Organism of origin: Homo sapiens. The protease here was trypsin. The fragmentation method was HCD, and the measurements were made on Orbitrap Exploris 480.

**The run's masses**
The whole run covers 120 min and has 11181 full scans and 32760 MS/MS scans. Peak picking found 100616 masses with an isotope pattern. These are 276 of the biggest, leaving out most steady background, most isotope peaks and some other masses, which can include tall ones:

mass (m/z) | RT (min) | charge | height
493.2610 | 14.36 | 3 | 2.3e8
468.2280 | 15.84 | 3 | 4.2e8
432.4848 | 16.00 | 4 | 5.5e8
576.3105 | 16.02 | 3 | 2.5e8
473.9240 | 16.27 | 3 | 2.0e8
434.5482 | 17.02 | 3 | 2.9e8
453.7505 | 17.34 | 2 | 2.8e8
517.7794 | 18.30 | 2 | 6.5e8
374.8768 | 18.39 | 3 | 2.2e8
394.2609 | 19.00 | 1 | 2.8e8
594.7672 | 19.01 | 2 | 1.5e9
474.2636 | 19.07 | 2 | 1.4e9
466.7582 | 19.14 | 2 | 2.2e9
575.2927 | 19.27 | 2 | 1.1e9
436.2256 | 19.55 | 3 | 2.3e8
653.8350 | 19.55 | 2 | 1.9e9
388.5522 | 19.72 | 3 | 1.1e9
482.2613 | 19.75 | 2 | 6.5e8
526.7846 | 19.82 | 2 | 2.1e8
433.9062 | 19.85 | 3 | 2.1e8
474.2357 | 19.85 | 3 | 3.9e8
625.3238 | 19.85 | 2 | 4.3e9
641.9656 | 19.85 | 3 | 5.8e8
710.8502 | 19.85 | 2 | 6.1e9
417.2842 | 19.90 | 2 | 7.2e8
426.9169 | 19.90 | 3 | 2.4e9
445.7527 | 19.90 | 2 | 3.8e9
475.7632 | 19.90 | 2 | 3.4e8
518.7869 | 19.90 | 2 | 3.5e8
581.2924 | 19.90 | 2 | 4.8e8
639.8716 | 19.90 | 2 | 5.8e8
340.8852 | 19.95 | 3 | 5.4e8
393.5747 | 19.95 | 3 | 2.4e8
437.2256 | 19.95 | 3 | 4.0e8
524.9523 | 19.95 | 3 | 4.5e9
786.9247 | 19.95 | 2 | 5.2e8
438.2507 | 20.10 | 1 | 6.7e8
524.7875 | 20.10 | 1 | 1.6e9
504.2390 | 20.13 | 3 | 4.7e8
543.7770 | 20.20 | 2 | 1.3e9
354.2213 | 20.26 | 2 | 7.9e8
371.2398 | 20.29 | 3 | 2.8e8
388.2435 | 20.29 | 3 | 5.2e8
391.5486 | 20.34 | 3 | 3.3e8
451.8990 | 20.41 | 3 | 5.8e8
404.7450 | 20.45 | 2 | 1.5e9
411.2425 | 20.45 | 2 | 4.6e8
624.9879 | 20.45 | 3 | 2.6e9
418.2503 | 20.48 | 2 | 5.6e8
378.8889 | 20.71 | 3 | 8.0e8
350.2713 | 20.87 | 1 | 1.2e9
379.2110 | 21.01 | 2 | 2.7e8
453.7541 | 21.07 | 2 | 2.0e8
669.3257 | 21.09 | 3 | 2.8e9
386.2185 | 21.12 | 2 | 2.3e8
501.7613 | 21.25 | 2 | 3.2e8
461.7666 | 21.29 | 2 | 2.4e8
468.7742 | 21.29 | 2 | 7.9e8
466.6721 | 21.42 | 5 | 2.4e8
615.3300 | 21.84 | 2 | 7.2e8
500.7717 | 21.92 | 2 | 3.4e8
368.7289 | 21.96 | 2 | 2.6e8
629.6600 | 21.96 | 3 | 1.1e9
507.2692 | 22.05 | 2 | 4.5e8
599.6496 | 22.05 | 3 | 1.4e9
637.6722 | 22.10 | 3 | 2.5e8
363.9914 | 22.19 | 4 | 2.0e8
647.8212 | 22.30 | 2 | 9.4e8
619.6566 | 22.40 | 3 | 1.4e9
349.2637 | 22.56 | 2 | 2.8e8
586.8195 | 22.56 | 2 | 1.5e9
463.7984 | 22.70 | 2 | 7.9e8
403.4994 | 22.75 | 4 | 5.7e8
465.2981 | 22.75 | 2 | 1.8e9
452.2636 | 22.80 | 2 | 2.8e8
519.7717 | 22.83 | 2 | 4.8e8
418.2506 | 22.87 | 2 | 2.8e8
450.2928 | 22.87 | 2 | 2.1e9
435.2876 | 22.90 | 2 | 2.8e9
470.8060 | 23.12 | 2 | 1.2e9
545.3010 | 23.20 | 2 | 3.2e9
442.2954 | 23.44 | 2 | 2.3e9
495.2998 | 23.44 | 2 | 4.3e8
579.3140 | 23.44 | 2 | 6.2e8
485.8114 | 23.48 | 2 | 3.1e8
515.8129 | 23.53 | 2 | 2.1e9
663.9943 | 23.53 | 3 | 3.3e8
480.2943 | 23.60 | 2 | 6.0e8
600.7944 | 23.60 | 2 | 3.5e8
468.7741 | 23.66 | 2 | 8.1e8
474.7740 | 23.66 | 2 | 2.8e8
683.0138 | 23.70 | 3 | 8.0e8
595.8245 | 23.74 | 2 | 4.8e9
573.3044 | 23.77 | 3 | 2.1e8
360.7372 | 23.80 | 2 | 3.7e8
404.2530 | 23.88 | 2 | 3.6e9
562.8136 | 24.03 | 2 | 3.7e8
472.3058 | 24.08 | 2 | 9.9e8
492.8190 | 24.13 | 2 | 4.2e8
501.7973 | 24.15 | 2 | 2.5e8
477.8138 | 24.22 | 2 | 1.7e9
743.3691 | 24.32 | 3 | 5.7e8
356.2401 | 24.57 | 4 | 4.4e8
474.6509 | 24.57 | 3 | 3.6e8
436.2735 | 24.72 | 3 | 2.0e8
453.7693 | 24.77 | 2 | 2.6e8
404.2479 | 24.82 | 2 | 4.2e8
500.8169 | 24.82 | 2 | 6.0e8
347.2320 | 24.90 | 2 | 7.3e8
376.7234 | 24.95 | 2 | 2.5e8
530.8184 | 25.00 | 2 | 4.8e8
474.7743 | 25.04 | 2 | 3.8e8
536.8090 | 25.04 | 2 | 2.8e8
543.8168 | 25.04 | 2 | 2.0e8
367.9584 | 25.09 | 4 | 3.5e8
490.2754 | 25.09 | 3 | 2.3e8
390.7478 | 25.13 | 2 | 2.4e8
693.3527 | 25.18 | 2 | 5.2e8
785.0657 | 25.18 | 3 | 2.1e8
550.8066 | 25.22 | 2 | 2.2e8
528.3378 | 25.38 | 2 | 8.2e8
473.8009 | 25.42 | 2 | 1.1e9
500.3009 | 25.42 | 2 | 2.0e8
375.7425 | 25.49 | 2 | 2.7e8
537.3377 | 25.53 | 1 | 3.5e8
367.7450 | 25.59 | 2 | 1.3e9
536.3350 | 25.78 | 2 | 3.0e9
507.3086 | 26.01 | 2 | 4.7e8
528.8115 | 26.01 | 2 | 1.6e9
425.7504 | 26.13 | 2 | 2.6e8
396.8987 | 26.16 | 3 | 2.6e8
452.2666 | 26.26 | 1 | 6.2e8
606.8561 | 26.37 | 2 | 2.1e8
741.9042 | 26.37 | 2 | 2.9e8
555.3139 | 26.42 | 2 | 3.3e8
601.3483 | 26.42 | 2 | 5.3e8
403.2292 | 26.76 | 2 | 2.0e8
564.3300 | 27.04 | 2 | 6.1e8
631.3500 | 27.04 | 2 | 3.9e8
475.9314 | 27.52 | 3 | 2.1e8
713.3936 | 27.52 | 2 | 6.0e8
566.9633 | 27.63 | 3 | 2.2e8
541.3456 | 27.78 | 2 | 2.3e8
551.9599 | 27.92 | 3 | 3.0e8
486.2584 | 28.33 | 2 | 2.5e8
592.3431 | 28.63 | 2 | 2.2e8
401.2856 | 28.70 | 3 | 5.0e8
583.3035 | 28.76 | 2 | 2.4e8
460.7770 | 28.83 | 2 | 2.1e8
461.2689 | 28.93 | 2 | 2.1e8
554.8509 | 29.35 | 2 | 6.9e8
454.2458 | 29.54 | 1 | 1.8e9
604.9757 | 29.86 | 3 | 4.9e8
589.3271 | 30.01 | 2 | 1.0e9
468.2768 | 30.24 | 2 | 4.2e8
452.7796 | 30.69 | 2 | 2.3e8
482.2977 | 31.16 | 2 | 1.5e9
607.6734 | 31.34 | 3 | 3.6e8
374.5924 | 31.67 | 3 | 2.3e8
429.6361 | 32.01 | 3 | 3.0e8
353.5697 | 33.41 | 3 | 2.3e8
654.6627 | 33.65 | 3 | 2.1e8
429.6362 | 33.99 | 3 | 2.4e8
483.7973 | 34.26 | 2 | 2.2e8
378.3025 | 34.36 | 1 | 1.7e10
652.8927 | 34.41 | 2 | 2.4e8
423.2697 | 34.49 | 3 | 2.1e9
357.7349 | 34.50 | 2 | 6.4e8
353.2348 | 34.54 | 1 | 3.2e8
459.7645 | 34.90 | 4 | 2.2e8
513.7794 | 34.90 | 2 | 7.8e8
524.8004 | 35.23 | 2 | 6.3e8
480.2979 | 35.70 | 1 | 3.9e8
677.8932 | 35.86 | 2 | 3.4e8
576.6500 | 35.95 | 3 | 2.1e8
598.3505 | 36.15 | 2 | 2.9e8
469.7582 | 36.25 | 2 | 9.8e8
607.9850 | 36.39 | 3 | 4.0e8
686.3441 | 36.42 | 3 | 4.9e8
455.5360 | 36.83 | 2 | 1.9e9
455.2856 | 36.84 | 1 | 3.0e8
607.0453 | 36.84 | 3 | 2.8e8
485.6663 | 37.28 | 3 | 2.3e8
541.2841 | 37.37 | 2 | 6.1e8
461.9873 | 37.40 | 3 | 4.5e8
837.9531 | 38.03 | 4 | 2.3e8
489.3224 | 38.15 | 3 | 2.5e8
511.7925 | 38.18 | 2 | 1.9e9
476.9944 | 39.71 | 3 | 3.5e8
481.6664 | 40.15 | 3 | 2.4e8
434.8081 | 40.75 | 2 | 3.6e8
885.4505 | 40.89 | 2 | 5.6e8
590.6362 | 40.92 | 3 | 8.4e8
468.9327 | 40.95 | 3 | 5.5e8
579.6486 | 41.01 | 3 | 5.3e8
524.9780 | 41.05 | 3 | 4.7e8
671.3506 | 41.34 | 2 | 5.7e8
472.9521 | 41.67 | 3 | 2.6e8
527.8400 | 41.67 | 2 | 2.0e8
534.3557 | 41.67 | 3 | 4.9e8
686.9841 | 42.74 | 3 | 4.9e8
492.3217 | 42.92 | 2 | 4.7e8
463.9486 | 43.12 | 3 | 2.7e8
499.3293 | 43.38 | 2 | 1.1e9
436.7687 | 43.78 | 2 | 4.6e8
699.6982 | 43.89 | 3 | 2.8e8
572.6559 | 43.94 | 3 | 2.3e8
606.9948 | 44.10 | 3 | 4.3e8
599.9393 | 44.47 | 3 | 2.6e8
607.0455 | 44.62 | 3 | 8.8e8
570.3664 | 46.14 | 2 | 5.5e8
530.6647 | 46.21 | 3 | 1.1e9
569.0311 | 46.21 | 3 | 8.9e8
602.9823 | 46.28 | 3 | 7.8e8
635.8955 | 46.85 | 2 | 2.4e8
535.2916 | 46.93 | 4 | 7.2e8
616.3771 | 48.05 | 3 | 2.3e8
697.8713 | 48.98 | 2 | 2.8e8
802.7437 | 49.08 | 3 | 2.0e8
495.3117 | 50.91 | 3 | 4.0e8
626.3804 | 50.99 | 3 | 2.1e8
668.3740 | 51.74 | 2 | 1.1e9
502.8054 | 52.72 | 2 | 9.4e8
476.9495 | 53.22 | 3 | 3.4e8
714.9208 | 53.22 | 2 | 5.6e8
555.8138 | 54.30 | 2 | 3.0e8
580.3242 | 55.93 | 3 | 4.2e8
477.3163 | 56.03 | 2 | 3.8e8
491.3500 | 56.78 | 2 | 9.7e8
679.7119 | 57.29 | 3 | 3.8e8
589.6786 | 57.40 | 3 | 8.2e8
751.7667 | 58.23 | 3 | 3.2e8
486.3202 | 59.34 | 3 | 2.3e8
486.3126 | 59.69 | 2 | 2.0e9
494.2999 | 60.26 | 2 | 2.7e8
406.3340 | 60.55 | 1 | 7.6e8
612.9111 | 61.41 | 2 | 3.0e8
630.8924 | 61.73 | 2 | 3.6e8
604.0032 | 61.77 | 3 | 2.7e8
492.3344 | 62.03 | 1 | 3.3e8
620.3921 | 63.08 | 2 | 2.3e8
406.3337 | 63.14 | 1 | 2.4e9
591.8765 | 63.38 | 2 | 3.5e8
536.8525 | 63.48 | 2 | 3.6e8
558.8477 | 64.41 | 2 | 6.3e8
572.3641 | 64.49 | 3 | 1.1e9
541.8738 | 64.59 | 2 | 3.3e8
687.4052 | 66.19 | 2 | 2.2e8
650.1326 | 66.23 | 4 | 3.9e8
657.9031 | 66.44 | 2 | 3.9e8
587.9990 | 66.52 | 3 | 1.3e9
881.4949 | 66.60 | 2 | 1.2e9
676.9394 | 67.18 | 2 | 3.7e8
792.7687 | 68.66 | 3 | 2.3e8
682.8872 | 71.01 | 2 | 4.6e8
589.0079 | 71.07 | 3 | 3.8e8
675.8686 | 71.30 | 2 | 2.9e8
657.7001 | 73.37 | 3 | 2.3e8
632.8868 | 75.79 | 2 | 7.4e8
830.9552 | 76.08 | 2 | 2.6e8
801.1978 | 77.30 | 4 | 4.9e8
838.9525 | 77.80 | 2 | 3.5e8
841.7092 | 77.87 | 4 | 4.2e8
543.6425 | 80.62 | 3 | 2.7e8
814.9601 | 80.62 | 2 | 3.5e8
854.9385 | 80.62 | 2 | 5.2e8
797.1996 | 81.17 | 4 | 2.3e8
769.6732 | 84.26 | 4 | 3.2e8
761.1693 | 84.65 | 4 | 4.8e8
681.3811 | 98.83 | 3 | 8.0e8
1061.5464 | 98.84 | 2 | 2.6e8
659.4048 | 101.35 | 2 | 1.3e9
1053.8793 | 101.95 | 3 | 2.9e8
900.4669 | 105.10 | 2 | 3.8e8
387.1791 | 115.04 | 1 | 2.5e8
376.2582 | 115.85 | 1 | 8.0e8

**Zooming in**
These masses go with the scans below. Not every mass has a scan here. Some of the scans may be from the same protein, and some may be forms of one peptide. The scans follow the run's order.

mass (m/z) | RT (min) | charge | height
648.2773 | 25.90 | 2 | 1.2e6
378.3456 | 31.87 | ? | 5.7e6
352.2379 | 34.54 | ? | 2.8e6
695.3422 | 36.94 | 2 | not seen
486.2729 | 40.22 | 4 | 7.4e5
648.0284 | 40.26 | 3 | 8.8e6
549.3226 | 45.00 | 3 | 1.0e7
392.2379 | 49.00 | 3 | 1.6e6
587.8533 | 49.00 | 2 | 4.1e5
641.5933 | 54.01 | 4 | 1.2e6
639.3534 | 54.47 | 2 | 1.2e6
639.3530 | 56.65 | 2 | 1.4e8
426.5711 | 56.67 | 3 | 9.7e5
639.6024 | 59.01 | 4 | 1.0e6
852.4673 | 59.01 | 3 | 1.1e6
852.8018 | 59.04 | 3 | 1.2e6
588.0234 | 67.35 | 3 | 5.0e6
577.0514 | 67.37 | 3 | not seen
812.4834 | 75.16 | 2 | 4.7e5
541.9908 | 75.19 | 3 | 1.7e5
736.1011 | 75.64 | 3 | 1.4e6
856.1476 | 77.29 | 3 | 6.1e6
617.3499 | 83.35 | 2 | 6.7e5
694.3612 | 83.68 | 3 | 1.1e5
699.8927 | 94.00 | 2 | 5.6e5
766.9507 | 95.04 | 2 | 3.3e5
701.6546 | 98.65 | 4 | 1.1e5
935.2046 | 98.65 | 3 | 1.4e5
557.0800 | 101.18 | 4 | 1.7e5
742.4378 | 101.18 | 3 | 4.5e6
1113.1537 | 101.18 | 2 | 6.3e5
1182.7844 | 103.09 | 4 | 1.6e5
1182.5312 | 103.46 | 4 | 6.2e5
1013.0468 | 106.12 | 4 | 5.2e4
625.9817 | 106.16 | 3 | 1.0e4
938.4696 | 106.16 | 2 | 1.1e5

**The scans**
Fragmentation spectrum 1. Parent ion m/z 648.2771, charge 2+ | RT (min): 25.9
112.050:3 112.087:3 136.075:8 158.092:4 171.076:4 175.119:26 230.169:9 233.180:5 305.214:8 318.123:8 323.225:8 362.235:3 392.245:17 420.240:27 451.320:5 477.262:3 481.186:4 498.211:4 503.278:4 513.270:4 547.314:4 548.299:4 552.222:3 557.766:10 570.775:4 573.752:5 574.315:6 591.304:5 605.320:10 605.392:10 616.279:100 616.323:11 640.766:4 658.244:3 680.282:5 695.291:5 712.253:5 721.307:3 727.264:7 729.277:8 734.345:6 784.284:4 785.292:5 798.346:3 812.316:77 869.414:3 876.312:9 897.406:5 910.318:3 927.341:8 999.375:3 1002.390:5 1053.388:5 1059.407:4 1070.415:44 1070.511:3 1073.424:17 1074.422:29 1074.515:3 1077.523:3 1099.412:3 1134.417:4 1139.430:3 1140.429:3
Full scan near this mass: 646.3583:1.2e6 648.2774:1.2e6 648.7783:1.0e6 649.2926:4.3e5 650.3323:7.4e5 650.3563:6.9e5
Plausible peptides:
  [+304.2071]-N[+0.9840]M[+15.9949]AC[+57.0215]YC[+57.0215]R (0.99)
Protein: Neutrophil defensin 1 (DEFA1, P59665)
Labelled peaks: prec-CH4SO++ at 616.279, y6-CH4SO at 812.316, b1 at 420.240, y1 at 175.119, a1 at 392.245, y6 at 876.312, y2-NH3 at 318.123, imm(Y) at 136.075, cleaved tag at 305.214, y5 at 729.277, b4-CH4SO at 734.345, b3-CH4SO at 574.315, b5-CH4SO at 897.406, y5-NH3 at 712.253, y1-NH3 at 158.092, b2-CH4SO at 503.278, y3-NH3 at 481.186, y3 at 498.211, y4 at 658.244, b4 at 798.346, imm(R-NH3) at 112.087

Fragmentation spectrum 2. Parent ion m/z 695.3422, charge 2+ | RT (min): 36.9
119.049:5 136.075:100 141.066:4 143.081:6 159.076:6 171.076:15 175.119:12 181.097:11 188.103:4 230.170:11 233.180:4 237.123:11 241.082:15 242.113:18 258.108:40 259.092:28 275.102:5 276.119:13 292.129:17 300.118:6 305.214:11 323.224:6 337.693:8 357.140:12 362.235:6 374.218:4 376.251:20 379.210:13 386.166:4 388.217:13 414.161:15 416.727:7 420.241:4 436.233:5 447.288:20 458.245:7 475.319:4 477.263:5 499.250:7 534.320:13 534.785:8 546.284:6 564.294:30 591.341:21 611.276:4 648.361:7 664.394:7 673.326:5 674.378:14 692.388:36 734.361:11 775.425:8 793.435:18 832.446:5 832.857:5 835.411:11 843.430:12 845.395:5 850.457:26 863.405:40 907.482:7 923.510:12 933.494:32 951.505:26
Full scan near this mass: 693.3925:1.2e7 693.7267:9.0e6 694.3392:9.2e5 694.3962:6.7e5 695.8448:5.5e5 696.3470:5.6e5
Plausible peptides:
  [+304.2071]-AASGTTGTYQE (0.99)
Protein: Apolipoprotein B-100 (APOB, P04114)
Labelled peaks: imm(Y) at 136.075, y2-H2O at 258.108, b5 at 692.388, b8-H2O at 933.494, y2-NH3 at 259.092, b8 at 951.505, b7 at 850.457, b4 at 591.341, b2 at 447.288, b1 at 376.251, b6 at 793.435, internal YQ at 292.129, b5-H2O at 674.378, y2 at 276.119, b3 at 534.320, a8 at 923.510, cleaved tag at 305.214, b6-H2O at 775.425, a5 at 664.394, internal AS at 159.076, b7-H2O at 832.446, internal AS-H2O at 141.066

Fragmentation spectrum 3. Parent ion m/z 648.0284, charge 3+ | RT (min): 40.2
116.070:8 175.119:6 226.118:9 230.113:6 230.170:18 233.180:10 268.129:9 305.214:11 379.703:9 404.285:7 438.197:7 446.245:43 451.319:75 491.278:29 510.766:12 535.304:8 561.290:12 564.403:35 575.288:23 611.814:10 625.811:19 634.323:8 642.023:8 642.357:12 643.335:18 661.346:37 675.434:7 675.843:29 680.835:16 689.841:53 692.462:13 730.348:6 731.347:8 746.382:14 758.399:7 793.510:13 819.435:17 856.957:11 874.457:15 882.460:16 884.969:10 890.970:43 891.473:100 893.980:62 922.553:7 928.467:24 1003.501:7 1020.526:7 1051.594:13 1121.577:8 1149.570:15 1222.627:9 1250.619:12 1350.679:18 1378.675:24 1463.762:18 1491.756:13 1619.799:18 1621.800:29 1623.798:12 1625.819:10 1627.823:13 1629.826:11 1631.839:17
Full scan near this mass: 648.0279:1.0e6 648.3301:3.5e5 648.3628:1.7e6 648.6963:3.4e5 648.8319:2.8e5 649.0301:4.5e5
Plausible peptides:
  [+304.2071]-VRESDEETQIK[+304.2071] (0.99)
Protein: Apolipoprotein B-100 (APOB, P04114)
Labelled peaks: y1 at 451.319, b9++ at 689.841, b5++ at 446.245, y2 at 564.403, b9 at 1378.675, b7++ at 575.288, b8++ at 625.811, a10 at 1463.762, a9 at 1350.679, b9-H2O++ at 680.835, b7 at 1149.570, b5-NH3 at 874.457, b10++ at 746.382, y3 at 692.462, y4 at 793.510, y6 at 1051.594, b10 at 1491.756, b8 at 1250.619, prec-NH3+++ at 642.357, b6++ at 510.766, cleaved tag at 305.214, a8 at 1222.627, a7 at 1121.577, prec-H2O+++ at 642.023, b6 at 1020.526, b6-NH3 at 1003.501, b1 at 404.285, y3-NH3 at 675.434, y5 at 922.553, internal TQ at 230.113

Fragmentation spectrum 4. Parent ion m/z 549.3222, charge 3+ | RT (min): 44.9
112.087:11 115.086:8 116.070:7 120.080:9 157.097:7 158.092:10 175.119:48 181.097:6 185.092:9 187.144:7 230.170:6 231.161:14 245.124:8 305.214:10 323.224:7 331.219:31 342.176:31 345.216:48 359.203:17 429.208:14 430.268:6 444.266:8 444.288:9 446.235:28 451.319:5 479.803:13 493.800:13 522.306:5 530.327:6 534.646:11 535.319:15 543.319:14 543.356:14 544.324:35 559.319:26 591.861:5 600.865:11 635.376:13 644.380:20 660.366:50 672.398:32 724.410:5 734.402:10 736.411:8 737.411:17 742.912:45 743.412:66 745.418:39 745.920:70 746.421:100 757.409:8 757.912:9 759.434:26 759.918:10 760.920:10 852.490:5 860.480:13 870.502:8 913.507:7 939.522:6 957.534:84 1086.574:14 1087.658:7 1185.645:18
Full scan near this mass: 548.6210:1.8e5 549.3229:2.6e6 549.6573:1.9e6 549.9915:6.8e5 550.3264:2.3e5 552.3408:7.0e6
Plausible peptides:
  [+304.2071]-RVEPTVTISPSR (0.99)
Protein: HLA class II histocompatibility antigen, DQ beta 1 chain (HLA-DQB1, P01920)
Labelled peaks: y9 at 957.534, y6 at 660.366, b3++ at 345.216, y1 at 175.119, b7++ at 544.324, b3-NH3 at 672.398, y3-NH3 at 342.176, y4 at 446.235, y7 at 759.434, y5 at 559.319, b9++ at 644.380, y11 at 1185.645, y3 at 359.203, b7-H2O++ at 535.319, b2-NH3 at 543.356, prec-H2O+++ at 543.319, y10 at 1086.574, y4-NH3 at 429.208, b1++ at 231.161, b6++ at 493.800, b9-H2O++ at 635.376, y8 at 860.480, b8++ at 600.865, imm(R-NH3) at 112.087, y1-NH3 at 158.092, cleaved tag at 305.214, internal SP at 185.092, b5++ at 444.266, y2-NH3 at 245.124, b5-NH3 at 870.502, internal SP-CO at 157.097, y9-H2O at 939.522, b8-H2O++ at 591.861

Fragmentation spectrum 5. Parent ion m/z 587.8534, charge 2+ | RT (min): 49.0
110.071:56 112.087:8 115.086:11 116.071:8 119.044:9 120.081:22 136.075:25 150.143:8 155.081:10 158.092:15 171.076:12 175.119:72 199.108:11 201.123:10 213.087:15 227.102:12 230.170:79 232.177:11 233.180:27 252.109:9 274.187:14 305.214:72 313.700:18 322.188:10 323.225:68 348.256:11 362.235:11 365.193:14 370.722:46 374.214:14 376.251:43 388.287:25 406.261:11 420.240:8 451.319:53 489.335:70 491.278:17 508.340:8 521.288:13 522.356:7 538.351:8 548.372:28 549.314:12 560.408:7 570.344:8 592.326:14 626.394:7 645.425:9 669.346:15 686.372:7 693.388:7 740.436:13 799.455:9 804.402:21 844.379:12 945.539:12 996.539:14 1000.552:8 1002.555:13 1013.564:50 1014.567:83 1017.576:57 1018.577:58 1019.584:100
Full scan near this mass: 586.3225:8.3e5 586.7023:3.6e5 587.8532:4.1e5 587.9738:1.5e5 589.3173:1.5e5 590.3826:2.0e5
Plausible peptides:
  [+304.2071]-AIHNIFR (0.99)
Protein: DCC-interacting protein 13-alpha (APPL1, Q9UKG1) (or a close relative)
Labelled peaks: y1 at 175.119, cleaved tag at 305.214, b2 at 489.335, imm(H) at 110.071, b4++ at 370.722, b1 at 376.251, imm(F) at 120.081, y5-NH3 at 669.346, y1-NH3 at 158.092, internal IHN at 365.193, b4 at 740.436, y4 at 549.314, a1 at 348.256, y2 at 322.188, y6 at 799.455, imm(R-NH3) at 112.087, b3 at 626.394, y5 at 686.372

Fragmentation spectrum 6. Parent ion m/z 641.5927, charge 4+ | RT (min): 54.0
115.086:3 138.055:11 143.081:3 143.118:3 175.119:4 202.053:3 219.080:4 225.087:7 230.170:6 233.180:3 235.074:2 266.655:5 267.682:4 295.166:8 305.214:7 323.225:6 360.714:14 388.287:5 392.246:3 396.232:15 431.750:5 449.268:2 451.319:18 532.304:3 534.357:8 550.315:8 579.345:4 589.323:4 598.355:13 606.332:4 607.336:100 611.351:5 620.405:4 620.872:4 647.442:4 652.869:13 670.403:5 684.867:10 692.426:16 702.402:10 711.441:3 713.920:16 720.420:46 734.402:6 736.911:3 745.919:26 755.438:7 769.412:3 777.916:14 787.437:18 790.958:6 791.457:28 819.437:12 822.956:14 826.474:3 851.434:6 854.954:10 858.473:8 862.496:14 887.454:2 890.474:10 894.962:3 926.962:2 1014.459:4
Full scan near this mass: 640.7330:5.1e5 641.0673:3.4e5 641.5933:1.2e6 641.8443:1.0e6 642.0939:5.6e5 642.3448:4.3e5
Plausible peptides:
  [+304.2071]-SGTGIAAMSVM[+31.9898]RPEQIM[+15.9949]K[+304.2071] (0.55)
  [+304.2071]-SGTGIAAM[+31.9898]SVMRPEQIM[+15.9949]K[+304.2071] (0.30)
  anything else (0.15)
The fragments leave the site open.
Protein: V-type proton ATPase 16 kDa proteolipid subunit c (ATP6V0C, P27449)
Labelled peaks (best match): b4 at 607.336, b5 at 720.420, b6 at 791.457, y1 at 451.319, a5 at 692.426, b7 at 862.496, y2 at 598.355, y11-CH4SO++ at 819.437, b3 at 550.315, y2-CH4SO at 534.357, cleaved tag at 305.214, y11++ at 851.434, y7++ at 611.351, a4 at 579.345, y3-CH4SO at 647.442, internal MS at 219.080, b4-H2O at 589.323, b1 at 392.246, internal AA at 143.081, internal AA-CO at 115.086, y3 at 711.441, b3-H2O at 532.304, b2 at 449.268, b15++ at 926.962

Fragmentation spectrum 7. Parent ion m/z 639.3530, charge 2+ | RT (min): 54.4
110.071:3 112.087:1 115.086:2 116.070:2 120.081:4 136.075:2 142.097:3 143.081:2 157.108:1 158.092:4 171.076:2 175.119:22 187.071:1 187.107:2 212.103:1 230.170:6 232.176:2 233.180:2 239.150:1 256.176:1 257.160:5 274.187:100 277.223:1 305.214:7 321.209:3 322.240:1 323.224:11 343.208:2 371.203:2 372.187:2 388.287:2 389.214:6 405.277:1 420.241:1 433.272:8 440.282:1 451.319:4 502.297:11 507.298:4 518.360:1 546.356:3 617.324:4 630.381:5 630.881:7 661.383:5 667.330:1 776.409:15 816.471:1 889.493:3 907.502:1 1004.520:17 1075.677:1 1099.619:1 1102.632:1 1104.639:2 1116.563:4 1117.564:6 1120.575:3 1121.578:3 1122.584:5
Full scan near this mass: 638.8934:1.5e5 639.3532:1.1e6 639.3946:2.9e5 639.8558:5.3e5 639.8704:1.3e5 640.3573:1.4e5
Plausible peptides:
  [+304.2071]-QIDDIDVR (0.99)
Protein: Apolipoprotein B-100 (APOB, P04114)
Labelled peaks: y2 at 274.187, y1 at 175.119, b6 at 1004.520, b4 at 776.409, y4 at 502.297, b1 at 433.272, cleaved tag at 305.214, y3 at 389.214, b3 at 661.383, y2-NH3 at 257.160, y1-NH3 at 158.092, y5 at 617.324, b2 at 546.356, b5 at 889.493, y3-H2O at 371.203, y3-NH3 at 372.187, imm(R-NH3) at 112.087, a1 at 405.277, a2 at 518.360, y1-H2O at 157.108, y2-H2O at 256.176

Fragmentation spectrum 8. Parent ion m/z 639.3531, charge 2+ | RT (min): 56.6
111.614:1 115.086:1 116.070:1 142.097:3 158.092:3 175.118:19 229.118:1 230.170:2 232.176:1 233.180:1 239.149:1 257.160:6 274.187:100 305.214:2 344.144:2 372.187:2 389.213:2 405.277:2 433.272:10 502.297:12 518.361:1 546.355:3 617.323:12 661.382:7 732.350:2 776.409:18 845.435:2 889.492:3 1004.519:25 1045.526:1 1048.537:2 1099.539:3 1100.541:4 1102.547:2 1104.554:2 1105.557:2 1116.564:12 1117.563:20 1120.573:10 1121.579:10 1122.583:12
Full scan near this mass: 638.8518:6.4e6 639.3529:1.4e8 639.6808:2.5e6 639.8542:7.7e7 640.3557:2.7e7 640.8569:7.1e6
Same precursor as scan 7, but 2 min later. The peaks in common include scan 7's b4, b5, b6, y1, y2, y3, y4 and y5.
Plausible peptides:
  [+304.2071]-QIDDIDVR (0.99)
Protein: Apolipoprotein B-100 (APOB, P04114)
Labelled peaks: y2 at 274.187, b6 at 1004.519, y1 at 175.118, b4 at 776.409, y4 at 502.297, y5 at 617.323, b1 at 433.272, b3 at 661.382, y2-NH3 at 257.160, y1-NH3 at 158.092, b2 at 546.355, b5 at 889.492, y7 at 845.435, y3 at 389.213, cleaved tag at 305.214, y6 at 732.350, a1 at 405.277, internal IDD at 344.144, y3-NH3 at 372.187, internal ID at 229.118, a2 at 518.361

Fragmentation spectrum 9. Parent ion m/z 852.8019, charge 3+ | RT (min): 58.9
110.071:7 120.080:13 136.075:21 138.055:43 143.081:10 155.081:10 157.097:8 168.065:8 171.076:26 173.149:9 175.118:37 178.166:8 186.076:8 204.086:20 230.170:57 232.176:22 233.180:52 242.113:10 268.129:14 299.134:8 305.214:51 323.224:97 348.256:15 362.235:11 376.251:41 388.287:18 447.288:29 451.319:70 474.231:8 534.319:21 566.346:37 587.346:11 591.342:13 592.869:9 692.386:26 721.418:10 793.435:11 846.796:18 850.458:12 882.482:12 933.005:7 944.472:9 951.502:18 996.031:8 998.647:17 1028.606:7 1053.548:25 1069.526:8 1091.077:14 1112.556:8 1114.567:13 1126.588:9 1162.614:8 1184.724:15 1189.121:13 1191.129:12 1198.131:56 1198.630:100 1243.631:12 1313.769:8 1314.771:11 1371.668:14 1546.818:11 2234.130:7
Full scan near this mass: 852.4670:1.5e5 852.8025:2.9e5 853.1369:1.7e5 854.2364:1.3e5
Plausible peptides:
  [+304.2071]-AASGTTGTYQEWK[+304.2071]DK[+304.2071] with an M+1 precursor (0.99)
Protein: Apolipoprotein B-100 (APOB, P04114)
Labelled peaks: y1 at 451.319, cleaved tag at 305.214, b1 at 376.251, y2 at 566.346, b2 at 447.288, b5 at 692.386, imm(Y) at 136.075, b3 at 534.319, b8 at 951.502, prec-NH3+++ at 846.796, y3 at 998.647, y4 at 1184.724, a1 at 348.256, b11 at 1371.668, b4 at 591.342, b9 at 1114.567, b7 at 850.458, b6 at 793.435, y5 M+1 at 1314.771, y6++ at 721.418, y4++ at 592.869, y5 at 1313.769

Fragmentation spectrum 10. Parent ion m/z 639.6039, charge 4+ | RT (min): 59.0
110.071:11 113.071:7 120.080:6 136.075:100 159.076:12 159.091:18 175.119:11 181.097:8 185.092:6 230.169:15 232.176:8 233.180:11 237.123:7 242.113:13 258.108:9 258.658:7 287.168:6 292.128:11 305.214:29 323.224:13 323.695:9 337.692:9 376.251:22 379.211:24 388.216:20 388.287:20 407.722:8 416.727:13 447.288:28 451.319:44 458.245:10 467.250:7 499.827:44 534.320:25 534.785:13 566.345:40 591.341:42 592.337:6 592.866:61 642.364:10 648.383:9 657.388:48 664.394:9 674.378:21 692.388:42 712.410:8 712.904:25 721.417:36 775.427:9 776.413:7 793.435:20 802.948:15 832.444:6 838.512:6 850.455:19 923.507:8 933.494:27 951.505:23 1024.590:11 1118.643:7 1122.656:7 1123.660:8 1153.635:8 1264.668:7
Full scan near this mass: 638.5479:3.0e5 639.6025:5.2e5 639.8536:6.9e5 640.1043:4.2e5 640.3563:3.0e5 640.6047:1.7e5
Compared with scan 2, this peptide measures about 1165.72 Da heavier. The peaks in common include scan 2's b1, b2, b3, b4, b5, b6, b7 and b8.
Plausible peptides:
  [+304.2071]-AASGTTGTYQEWK[+304.2071]DK[+304.2071] (0.99)
Protein: Apolipoprotein B-100 (APOB, P04114)
Labelled peaks: imm(Y) at 136.075, y4++ at 592.866, y5++ at 657.388, y3++ at 499.827, y1 at 451.319, b5 at 692.388, b4 at 591.341, y2 at 566.345, y6++ at 721.417, cleaved tag at 305.214, b2 at 447.288, b8-H2O at 933.494, y6-NH3++ at 712.904, b3 at 534.320, b8 at 951.505, b1 at 376.251, b5-H2O at 674.378, b6 at 793.435, b7 at 850.455, imm(W) at 159.091, y7++ at 802.948, internal AS at 159.076, internal YQ at 292.128, y5-H2O++ at 648.383, b6-H2O at 775.427, a5 at 664.394, internal QE at 258.108, y10-H2O++ at 923.507, y6-H2O++ at 712.410, b7-H2O at 832.444

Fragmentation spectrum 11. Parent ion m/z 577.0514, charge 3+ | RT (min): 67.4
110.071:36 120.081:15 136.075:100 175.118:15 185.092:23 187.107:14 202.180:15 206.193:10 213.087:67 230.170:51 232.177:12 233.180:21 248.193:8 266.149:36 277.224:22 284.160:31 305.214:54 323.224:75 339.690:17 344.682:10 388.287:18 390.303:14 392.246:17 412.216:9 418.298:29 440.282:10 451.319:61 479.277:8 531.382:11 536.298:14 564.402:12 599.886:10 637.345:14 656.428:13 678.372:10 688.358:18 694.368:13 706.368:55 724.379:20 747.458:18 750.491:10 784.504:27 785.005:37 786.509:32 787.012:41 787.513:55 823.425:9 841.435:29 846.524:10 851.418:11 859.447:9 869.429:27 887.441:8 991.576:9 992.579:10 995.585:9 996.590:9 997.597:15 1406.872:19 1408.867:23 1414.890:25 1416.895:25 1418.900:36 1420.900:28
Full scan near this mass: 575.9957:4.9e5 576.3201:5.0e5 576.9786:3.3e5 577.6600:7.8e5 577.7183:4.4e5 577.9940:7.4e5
Plausible peptides:
  [+304.2071]-LLSEVK[+304.2071]K[+304.2071] (0.80)
  anything else (0.20)
Protein: Alpha-centractin (ACTR1A, P61163) (or a close relative), if the peptide is right
Labelled peaks: y1 at 451.319, cleaved tag at 305.214, b1 at 418.298, b4 at 747.458, a1 at 390.303, y6++ at 656.428, b2 at 531.382, b5 at 846.524, y5++ at 599.886

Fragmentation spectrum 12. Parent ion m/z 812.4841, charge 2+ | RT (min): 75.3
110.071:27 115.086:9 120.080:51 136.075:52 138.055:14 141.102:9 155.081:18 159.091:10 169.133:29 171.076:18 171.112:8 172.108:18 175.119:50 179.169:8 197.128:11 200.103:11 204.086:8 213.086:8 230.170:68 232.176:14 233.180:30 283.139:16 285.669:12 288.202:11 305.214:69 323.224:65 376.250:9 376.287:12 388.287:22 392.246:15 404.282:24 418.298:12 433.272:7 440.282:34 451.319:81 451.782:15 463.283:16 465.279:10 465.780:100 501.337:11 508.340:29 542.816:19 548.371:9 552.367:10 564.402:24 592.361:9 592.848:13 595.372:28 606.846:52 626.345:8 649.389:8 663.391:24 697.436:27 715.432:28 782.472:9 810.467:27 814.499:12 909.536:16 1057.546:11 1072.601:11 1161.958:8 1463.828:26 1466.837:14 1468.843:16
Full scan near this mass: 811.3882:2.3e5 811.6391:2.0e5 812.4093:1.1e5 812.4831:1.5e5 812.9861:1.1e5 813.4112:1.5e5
Plausible peptides:
  [+304.2071]-VSTAFVYTK[+304.2071] (0.99)
Protein: Apolipoprotein B-100 (APOB, P04114)
Labelled peaks: y1 at 451.319, cleaved tag at 305.214, imm(Y) at 136.075, imm(F) at 120.080, y3 at 715.432, b5 at 810.467, b1 at 404.282, b6 at 909.536, a1 at 376.287, y4 at 814.499, b7 at 1072.601, y2 at 552.367, a5 at 782.472, b3 at 592.361

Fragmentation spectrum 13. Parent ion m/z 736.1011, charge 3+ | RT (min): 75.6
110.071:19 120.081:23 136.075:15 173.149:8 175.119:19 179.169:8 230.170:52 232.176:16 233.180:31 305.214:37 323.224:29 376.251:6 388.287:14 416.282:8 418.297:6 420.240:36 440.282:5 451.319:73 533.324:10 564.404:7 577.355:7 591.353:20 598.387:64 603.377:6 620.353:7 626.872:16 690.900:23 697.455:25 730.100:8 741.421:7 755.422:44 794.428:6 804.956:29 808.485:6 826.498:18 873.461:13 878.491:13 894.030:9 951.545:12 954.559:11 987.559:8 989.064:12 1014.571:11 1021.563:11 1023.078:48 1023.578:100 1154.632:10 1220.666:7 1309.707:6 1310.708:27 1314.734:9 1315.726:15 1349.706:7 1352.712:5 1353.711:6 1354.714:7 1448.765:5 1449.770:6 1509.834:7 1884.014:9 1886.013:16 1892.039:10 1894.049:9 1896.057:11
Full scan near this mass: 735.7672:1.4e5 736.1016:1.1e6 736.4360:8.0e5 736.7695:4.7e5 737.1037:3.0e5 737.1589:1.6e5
Plausible peptides:
  [+304.2071]-DLSK[+304.2071]EAQEVFK[+304.2071] (0.99)
Protein: Apolipoprotein B-100 (APOB, P04114)
Labelled peaks: y1 at 451.319, y2 at 598.387, b8++ at 755.422, cleaved tag at 305.214, b1 at 420.240, b9++ at 804.956, y3 at 697.455, imm(F) at 120.081, b7++ at 690.900, b5++ at 591.353, y4 at 826.498, b6++ at 626.872, b10++ at 878.491, y5 at 954.559, y7 at 1154.632, b2 at 533.324, y10++ at 894.030, prec-H2O+++ at 730.100, b8 at 1509.834, b3 at 620.353, y4-H2O at 808.485

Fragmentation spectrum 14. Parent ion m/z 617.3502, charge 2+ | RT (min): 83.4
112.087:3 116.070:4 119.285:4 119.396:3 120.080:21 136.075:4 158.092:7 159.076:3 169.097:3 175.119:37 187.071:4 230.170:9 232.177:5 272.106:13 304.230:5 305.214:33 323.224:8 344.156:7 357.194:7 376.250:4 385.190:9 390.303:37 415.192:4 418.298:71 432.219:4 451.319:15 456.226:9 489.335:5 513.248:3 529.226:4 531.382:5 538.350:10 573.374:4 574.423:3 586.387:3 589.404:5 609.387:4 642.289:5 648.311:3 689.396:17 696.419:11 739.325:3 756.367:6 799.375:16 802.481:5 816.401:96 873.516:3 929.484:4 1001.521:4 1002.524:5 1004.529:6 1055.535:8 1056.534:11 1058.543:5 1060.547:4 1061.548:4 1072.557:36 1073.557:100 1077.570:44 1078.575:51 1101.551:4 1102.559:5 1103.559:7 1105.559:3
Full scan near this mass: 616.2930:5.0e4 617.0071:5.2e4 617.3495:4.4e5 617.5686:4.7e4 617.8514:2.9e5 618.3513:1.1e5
Plausible peptides:
  [+304.2071]-IPACIAGER (0.99)
Protein: Neutrophil defensin 1 (DEFA1, P59665) (or a close relative)
Labelled peaks: y8 at 816.401, b1 at 418.298, a1 at 390.303, y1 at 175.119, cleaved tag at 305.214, b4 at 689.396, y8-NH3 at 799.375, internal PAC at 272.106, internal PACI at 385.190, internal PACIA at 456.226, y1-NH3 at 158.092, y3-NH3 at 344.156, b5 at 802.481, y4 at 432.219, y4-NH3 at 415.192, imm(R-NH3) at 112.087, b6 at 873.516, internal PACIAG at 513.248, y6 at 648.311, b3 at 586.387

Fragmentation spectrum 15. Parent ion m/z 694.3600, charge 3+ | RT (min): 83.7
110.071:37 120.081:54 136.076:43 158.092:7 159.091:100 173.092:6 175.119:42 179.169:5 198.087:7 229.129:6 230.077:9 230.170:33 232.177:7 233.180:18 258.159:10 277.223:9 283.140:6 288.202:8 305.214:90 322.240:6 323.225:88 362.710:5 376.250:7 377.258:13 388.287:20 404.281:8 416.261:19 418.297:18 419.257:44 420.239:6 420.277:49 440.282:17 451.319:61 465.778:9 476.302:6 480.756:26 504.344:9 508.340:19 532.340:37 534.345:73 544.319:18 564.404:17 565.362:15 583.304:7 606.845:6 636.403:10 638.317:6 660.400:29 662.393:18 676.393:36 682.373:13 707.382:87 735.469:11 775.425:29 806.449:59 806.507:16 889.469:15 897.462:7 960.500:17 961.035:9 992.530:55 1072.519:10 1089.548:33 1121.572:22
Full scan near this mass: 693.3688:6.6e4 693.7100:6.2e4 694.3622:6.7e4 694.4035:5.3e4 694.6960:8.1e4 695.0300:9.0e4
Plausible peptides:
  [+304.2071]-NLQN[+0.9840]NAEWVYQGAIR (0.95)
Protein: Apolipoprotein B-100 (APOB, P04114)
Labelled peaks: imm(W) at 159.091, cleaved tag at 305.214, y6 at 707.382, y7 at 806.449, y8 at 992.530, b1 at 419.257, imm(Y) at 136.076, y1 at 175.119, b2 at 532.340, b7 at 1089.548, b3 at 660.400, b4 at 775.425, y9 at 1121.572, y4 at 416.261, y5 at 544.319, b6 at 960.500, b5 at 889.469, b7-NH3 at 1072.519, internal N[+0.9840]N at 230.077, a2 at 504.344, y2 at 288.202, y1-NH3 at 158.092

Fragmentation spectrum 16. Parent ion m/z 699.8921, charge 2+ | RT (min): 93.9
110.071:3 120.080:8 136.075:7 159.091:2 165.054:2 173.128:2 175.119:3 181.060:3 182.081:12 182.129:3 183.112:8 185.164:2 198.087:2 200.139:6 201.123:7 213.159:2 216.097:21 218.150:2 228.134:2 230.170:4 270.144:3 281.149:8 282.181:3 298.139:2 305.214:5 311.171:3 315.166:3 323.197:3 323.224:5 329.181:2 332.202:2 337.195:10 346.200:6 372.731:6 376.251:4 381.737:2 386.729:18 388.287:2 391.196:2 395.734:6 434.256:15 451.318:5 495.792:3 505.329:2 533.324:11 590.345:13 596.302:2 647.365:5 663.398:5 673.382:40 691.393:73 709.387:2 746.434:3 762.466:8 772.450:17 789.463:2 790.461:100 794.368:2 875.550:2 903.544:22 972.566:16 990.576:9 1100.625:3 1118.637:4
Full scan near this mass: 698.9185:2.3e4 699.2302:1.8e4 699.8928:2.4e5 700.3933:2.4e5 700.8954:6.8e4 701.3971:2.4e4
Plausible peptides:
  [+304.2071]-EVGTVLSQVY (0.99)
Protein: Apolipoprotein B-100 (APOB, P04114)
Labelled peaks: b5 at 790.461, b4 at 691.393, b4-H2O at 673.382, b6 at 903.544, internal SQ at 216.097, b5-H2O at 772.450, b7-H2O at 972.566, b1 at 434.256, b3 at 590.345, y1 at 182.081, b2 at 533.324, b7 at 990.576, a5 at 762.466, y2 at 281.149, internal TV-H2O at 183.112, imm(Y) at 136.075, internal TV at 201.123, internal QV-CO at 200.139, cleaved tag at 305.214, a4 at 663.398, b8 at 1118.637, internal LSQ-H2O at 311.171, b8-H2O at 1100.625, internal SQV at 315.166, internal TV-CO at 173.128, internal LSQ at 329.181, internal SQ-H2O at 198.087, internal VL-CO at 185.164, y3-H2O at 391.196, internal VL at 213.159, a2 at 505.329, a6 at 875.550, internal QV at 228.134

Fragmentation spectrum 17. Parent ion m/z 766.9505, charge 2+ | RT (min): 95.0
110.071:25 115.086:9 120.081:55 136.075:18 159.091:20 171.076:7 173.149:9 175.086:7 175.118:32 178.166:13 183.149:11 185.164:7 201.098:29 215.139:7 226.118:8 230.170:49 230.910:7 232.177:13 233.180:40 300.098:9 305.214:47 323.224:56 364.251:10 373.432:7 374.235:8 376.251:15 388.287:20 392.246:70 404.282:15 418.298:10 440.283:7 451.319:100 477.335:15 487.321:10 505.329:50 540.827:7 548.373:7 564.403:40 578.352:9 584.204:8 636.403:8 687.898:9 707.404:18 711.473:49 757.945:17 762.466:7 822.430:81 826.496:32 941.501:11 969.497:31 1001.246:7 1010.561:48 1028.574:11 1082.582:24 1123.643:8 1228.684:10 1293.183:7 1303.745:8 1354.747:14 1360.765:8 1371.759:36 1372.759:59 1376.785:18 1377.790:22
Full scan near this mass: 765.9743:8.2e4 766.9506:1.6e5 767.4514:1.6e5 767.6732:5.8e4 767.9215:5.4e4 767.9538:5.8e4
Plausible peptides:
  [+304.2071]-SLW[+15.9949]DFLK[+304.2071] (0.90)
Protein: Apolipoprotein B-100 (APOB, P04114)
Labelled peaks: y1 at 451.319, b4 at 822.430, b1 at 392.246, imm(F) at 120.081, b2 at 505.329, y3 at 711.473, y5-H2O at 1010.561, cleaved tag at 305.214, y2 at 564.403, y4 at 826.496, b5 at 969.497, b6 at 1082.582, imm(W) at 159.091, b3 at 707.404, prec-H2O++ at 757.945, a2 at 477.335, a5 at 941.501, y5 at 1028.574, a1 at 364.251, b2-H2O at 487.321, y6-H2O at 1123.643

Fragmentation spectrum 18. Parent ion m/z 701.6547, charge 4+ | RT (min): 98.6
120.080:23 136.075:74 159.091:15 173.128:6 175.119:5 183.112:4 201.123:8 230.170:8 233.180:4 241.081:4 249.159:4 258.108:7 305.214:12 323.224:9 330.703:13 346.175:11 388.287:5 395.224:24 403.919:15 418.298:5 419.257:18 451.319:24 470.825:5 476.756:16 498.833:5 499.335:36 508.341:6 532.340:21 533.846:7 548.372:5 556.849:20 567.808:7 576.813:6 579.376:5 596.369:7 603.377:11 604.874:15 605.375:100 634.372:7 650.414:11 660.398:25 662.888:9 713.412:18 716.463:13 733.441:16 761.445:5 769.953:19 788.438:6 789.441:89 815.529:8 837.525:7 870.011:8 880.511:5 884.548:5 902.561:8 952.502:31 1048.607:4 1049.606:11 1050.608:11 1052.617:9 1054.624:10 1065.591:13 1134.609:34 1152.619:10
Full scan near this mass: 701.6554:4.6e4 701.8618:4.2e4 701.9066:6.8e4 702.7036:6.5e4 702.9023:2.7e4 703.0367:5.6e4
Plausible peptides:
  [+304.2071]-NIQEYLSILTDPDGK[+304.2071]GK[+304.2071] (0.99)
Protein: Apolipoprotein B-100 (APOB, P04114)
Labelled peaks: y6++ at 605.375, b4 at 789.441, imm(Y) at 136.075, y4++ at 499.335, b7-H2O at 1134.609, b5 at 952.502, b3 at 660.398, y1 at 451.319, b2 at 532.340, y5++ at 556.849, y9++ at 769.953, y8++ at 713.412, b1 at 419.257, y6+++ at 403.919, b6 at 1065.591, cleaved tag at 305.214, b7 at 1152.619, y7++ at 662.888, internal LS at 201.123, y11++ at 870.011, internal QE at 258.108, y6-H2O++ at 596.369, y2 at 508.341, internal LS-CO at 173.128, y9-NH3++ at 761.445, y3++ at 470.825, internal LS-H2O at 183.112

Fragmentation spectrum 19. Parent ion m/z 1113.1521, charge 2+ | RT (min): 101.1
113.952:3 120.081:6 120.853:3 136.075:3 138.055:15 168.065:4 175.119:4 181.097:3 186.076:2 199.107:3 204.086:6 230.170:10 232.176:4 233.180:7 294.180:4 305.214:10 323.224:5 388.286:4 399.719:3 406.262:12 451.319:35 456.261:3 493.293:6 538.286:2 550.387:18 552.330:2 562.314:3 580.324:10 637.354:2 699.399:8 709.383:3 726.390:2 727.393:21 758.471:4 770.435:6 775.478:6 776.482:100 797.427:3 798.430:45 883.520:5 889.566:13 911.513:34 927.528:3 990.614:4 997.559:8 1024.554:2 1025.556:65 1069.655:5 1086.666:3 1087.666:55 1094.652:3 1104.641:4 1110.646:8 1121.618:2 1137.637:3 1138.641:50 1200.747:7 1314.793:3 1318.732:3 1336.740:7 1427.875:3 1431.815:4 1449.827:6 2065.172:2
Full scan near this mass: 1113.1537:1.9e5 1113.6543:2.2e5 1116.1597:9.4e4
Plausible peptides:
  [+304.2071]-TSSFALNLPTLPEVK[+304.2071] (0.99)
Protein: Apolipoprotein B-100 (APOB, P04114)
Labelled peaks: y4 at 776.482, b7 at 1025.556, y7 at 1087.666, b8 at 1138.641, b5 at 798.430, y1 at 451.319, b6 at 911.513, b4 at 727.393, y2 at 550.387, y5 at 889.566, b1 at 406.262, cleaved tag at 305.214, b3 at 580.324, a8 at 1110.646, a4 at 699.399, a7 at 997.559, y8 at 1200.747, b10 at 1336.740, b11 at 1449.827, b2 at 493.293, a5 at 770.435, imm(F) at 120.081, a6 at 883.520, y7-H2O at 1069.655, y4-H2O at 758.471, y6 at 990.614, prec-NH3++ at 1104.641, b11-H2O at 1431.815, b10-H2O at 1318.732, b4-H2O at 709.383, y9 at 1314.793, internal PT at 199.107, y10 at 1427.875, internal PT-H2O at 181.097, b3-H2O at 562.314, internal PTLPE at 538.286, a3 at 552.330, b8-NH3 at 1121.618, internal PTLPEV at 637.354

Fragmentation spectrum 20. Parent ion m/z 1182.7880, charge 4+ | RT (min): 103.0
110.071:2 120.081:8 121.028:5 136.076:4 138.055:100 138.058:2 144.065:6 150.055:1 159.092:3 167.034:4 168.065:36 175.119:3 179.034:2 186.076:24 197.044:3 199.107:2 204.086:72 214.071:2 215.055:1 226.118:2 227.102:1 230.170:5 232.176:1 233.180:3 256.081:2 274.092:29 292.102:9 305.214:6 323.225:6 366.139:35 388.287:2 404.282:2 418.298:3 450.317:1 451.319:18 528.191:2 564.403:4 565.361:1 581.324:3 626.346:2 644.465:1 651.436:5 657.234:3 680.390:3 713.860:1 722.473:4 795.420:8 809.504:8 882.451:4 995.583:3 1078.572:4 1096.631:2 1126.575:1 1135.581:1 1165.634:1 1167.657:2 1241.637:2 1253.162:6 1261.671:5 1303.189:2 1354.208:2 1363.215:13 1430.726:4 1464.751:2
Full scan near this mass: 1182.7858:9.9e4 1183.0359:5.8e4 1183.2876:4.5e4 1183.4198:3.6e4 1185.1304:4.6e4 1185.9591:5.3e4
Plausible peptides:
  [+304.2071]-FEVDSPVYN[+2204.7724]ATWSASLK[+304.2071] with an M+1 precursor (0.90)
Protein: Apolipoprotein B-100 (APOB, P04114)
Labelled peaks: HexNAc fragment at 138.055, HexNAc at 204.086, HexNAc-2H2O at 168.065, HexHexNAc at 366.139, NeuAc-H2O at 274.092, HexNAc-H2O at 186.076, y1 at 451.319, Y1++ at 1363.215, NeuAc at 292.102, imm(F) at 120.081, b4 at 795.420, y5 at 809.504, HexNAc fragment at 144.065, cleaved tag at 305.214, y3 at 651.436, Y0++ at 1261.671, y2 at 564.403, y4 at 722.473, b5 at 882.451, imm(Y) at 136.076, b7 at 1078.572, y6 at 995.583, imm(W) at 159.092, b2 at 581.324, HexHexNAcNeuAc at 657.234, b3 at 680.390, b8 at 1241.637, y7 at 1096.631, y8 at 1167.657, Hex2HexNAc at 528.191, Y2++ at 1464.751

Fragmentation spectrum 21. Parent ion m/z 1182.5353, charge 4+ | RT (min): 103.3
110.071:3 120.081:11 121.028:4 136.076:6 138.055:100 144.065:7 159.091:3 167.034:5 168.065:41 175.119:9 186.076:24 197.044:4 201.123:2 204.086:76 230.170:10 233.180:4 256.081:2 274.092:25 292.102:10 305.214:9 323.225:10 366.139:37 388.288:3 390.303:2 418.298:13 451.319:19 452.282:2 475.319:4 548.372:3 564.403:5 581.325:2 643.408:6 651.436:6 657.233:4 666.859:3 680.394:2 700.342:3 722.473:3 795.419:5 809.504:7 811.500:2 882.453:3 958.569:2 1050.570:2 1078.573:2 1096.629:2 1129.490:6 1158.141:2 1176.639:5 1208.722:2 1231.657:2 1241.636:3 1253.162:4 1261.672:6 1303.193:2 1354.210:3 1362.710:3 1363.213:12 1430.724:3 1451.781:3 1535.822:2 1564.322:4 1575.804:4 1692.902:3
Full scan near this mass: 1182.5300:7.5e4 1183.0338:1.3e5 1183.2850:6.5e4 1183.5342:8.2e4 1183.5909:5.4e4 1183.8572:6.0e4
Plausible peptides:
  [+304.2071]-FEVDSPVYN[+2204.7724]ATWSASLK[+304.2071] (0.90)
Protein: Apolipoprotein B-100 (APOB, P04114)
Labelled peaks: HexNAc fragment at 138.055, HexNAc at 204.086, HexNAc-2H2O at 168.065, HexHexNAc at 366.139, NeuAc-H2O at 274.092, HexNAc-H2O at 186.076, y1 at 451.319, Y1++ at 1363.213, imm(F) at 120.081, NeuAc at 292.102, cleaved tag at 305.214, y5 at 809.504, HexNAc fragment at 144.065, Y0++ at 1261.672, imm(Y) at 136.076, y3 at 651.436, y2 at 564.403, b4 at 795.419, HexHexNAcNeuAc at 657.233, imm(W) at 159.091, b5 at 882.453, y4 at 722.473, b8 at 1241.636, b2 at 581.325, b1 at 452.282, internal SL at 201.123, y7 at 1096.629, b7 at 1078.573, b3 at 680.394

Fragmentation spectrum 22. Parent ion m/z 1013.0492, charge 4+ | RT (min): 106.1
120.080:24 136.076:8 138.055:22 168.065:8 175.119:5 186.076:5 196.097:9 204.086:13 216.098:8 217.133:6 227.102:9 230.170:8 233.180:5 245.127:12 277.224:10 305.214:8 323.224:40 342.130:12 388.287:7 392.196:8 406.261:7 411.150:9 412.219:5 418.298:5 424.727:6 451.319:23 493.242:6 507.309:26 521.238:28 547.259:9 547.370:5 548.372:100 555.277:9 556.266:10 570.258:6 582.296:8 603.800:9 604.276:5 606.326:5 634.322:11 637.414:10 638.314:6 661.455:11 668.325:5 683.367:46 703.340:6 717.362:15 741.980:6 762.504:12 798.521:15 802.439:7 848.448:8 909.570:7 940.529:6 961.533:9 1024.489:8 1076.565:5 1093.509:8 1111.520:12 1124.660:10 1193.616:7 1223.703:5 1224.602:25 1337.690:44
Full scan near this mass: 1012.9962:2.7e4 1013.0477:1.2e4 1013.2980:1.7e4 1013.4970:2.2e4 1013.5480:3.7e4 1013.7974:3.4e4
Plausible peptides:
  [+304.2071]-YSQPEDSLIPFFEITVPESQLTVSQFTLPK[+304.2071] (0.90)
Protein: Apolipoprotein B-100 (APOB, P04114)
Labelled peaks: y2 at 548.372, b3 at 683.367, b9 at 1337.690, internal PFFE at 521.238, b8 at 1224.602, imm(F) at 120.080, y1 at 451.319, b7 at 1111.520, internal PF at 245.127, y4 at 762.504, internal PED at 342.130, internal PFFEI at 634.322, y3 at 661.455, y7 at 1124.660, internal PESQL at 555.277, internal PE at 227.102, b6 at 1024.489, imm(Y) at 136.076, b7-H2O at 1093.509, internal SQ at 216.098, cleaved tag at 305.214, internal PFF at 392.196, y5 at 909.570, internal PF-CO at 217.133

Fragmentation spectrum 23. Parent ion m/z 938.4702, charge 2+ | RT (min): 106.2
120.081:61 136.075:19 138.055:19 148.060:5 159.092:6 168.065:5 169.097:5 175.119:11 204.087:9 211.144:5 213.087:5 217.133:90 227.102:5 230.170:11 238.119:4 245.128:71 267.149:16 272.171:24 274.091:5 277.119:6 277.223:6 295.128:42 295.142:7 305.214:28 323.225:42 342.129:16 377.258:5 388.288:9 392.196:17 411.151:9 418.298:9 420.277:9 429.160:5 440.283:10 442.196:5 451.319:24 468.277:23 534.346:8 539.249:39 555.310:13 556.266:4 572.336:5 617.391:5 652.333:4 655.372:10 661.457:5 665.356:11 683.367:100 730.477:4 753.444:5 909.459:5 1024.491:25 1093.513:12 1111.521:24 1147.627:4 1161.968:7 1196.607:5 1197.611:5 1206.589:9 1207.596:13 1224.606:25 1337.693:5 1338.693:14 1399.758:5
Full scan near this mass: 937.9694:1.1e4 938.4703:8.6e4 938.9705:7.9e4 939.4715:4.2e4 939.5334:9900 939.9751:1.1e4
Compared with scan 22, the neutral mass is about 2173.24 Da lighter. The peaks in common include scan 22's b3, b6, b7, b8 and b9.
Plausible peptides:
  [+304.2071]-YSQPEDSLIPFFE (0.99)
Protein: Apolipoprotein B-100 (APOB, P04114)
Labelled peaks: b3 at 683.367, internal PF-CO at 217.133, internal PF at 245.128, imm(F) at 120.081, y2 at 295.128, y4 at 539.249, cleaved tag at 305.214, b8 at 1224.606, b6 at 1024.491, b7 at 1111.521, b1 at 468.277, imm(Y) at 136.075, internal PFF at 392.196, internal FF-CO at 267.149, internal PED at 342.129, b2 at 555.310, b8-H2O M+1 at 1207.596, b7-H2O at 1093.513, b3-H2O at 665.356, a3 at 655.372, a1 at 440.283, b8-H2O at 1206.589, internal FF at 295.142, y2-H2O at 277.119, b9 at 1337.693, y3 at 442.196, a8 M+1 at 1197.611, internal PE at 227.102, b5 at 909.459, a8 at 1196.607, y1 at 148.060, internal IP at 211.144, internal PEDS at 429.160, y5 at 652.333

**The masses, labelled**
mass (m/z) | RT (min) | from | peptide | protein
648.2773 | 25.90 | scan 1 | [+304.2071]-N[+0.9840]M[+15.9949]AC[+57.0215]YC[+57.0215]R | DEFA1
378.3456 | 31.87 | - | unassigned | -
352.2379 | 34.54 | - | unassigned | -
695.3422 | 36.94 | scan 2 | [+304.2071]-AASGTTGTYQE | APOB
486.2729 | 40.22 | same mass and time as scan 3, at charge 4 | [+304.2071]-VRESDEETQIK[+304.2071] | APOB
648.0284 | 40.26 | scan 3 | [+304.2071]-VRESDEETQIK[+304.2071] | APOB
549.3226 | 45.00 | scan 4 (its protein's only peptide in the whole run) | [+304.2071]-RVEPTVTISPSR | HLA-DQB1 (rests on one peptide)
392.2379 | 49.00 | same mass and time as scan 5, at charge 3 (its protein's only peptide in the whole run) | [+304.2071]-AIHNIFR | APPL1 (or a close relative) (rests on one peptide)
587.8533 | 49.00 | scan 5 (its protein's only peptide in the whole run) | [+304.2071]-AIHNIFR | APPL1 (or a close relative) (rests on one peptide)
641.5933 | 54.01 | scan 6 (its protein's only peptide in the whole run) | [+304.2071]-SGTGIAAMSVM[+31.9898]RPEQIM[+15.9949]K[+304.2071] (site uncertain) | ATP6V0C (rests on one peptide)
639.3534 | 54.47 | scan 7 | [+304.2071]-QIDDIDVR | APOB
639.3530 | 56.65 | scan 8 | [+304.2071]-QIDDIDVR | APOB
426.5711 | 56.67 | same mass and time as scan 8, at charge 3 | [+304.2071]-QIDDIDVR | APOB
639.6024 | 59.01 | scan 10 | [+304.2071]-AASGTTGTYQEWK[+304.2071]DK[+304.2071] | APOB
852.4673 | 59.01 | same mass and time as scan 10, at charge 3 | [+304.2071]-AASGTTGTYQEWK[+304.2071]DK[+304.2071] | APOB
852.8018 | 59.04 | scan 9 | [+304.2071]-AASGTTGTYQEWK[+304.2071]DK[+304.2071] with an M+1 precursor | APOB
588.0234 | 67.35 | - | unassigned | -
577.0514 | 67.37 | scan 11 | [+304.2071]-LLSEVK[+304.2071]K[+304.2071] (uncertain) | ACTR1A (or a close relative), if the peptide is right
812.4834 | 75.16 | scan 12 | [+304.2071]-VSTAFVYTK[+304.2071] | APOB
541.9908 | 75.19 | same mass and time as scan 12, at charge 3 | [+304.2071]-VSTAFVYTK[+304.2071] | APOB
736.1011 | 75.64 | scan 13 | [+304.2071]-DLSK[+304.2071]EAQEVFK[+304.2071] | APOB
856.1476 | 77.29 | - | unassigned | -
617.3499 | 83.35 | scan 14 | [+304.2071]-IPACIAGER | DEFA1 (or a close relative)
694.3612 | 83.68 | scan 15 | [+304.2071]-NLQN[+0.9840]NAEWVYQGAIR | APOB
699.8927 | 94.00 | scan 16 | [+304.2071]-EVGTVLSQVY | APOB
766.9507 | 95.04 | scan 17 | [+304.2071]-SLW[+15.9949]DFLK[+304.2071] | APOB
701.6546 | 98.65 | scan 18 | [+304.2071]-NIQEYLSILTDPDGK[+304.2071]GK[+304.2071] | APOB
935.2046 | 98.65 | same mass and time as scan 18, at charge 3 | [+304.2071]-NIQEYLSILTDPDGK[+304.2071]GK[+304.2071] | APOB
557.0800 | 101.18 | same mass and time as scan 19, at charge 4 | [+304.2071]-TSSFALNLPTLPEVK[+304.2071] | APOB
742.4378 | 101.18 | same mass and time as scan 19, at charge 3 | [+304.2071]-TSSFALNLPTLPEVK[+304.2071] | APOB
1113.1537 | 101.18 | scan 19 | [+304.2071]-TSSFALNLPTLPEVK[+304.2071] | APOB
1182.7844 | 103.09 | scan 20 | [+304.2071]-FEVDSPVYN[+2204.7724]ATWSASLK[+304.2071] with an M+1 precursor | APOB
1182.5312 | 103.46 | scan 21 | [+304.2071]-FEVDSPVYN[+2204.7724]ATWSASLK[+304.2071] | APOB
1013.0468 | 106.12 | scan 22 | [+304.2071]-YSQPEDSLIPFFEITVPESQLTVSQFTLPK[+304.2071] | APOB
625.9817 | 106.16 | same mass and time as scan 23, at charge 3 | [+304.2071]-YSQPEDSLIPFFE | APOB
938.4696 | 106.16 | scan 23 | [+304.2071]-YSQPEDSLIPFFE | APOB

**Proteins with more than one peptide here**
- Scans 1 and 14: 2 peptides of Neutrophil defensin 1 (DEFA1, P59665). These scans cover residues 63-78 of its 94 residues. 1 of the peptides could also come from a close relative.
- Scans 2, 3, 7, 8, 9, 10, 12, 13, 15, 16, 17, 18, 19, 20, 21, 22 and 23: 14 peptides of Apolipoprotein B-100 (APOB, P04114). These scans cover residues 3683-3689, 3704-3712, 3776-3790, 3800-3829, 3887-3903, 4045-4055, 4107-4129, 4133-4147, 4223-4232, 4275-4285 and 4447-4463 of its 4563 residues.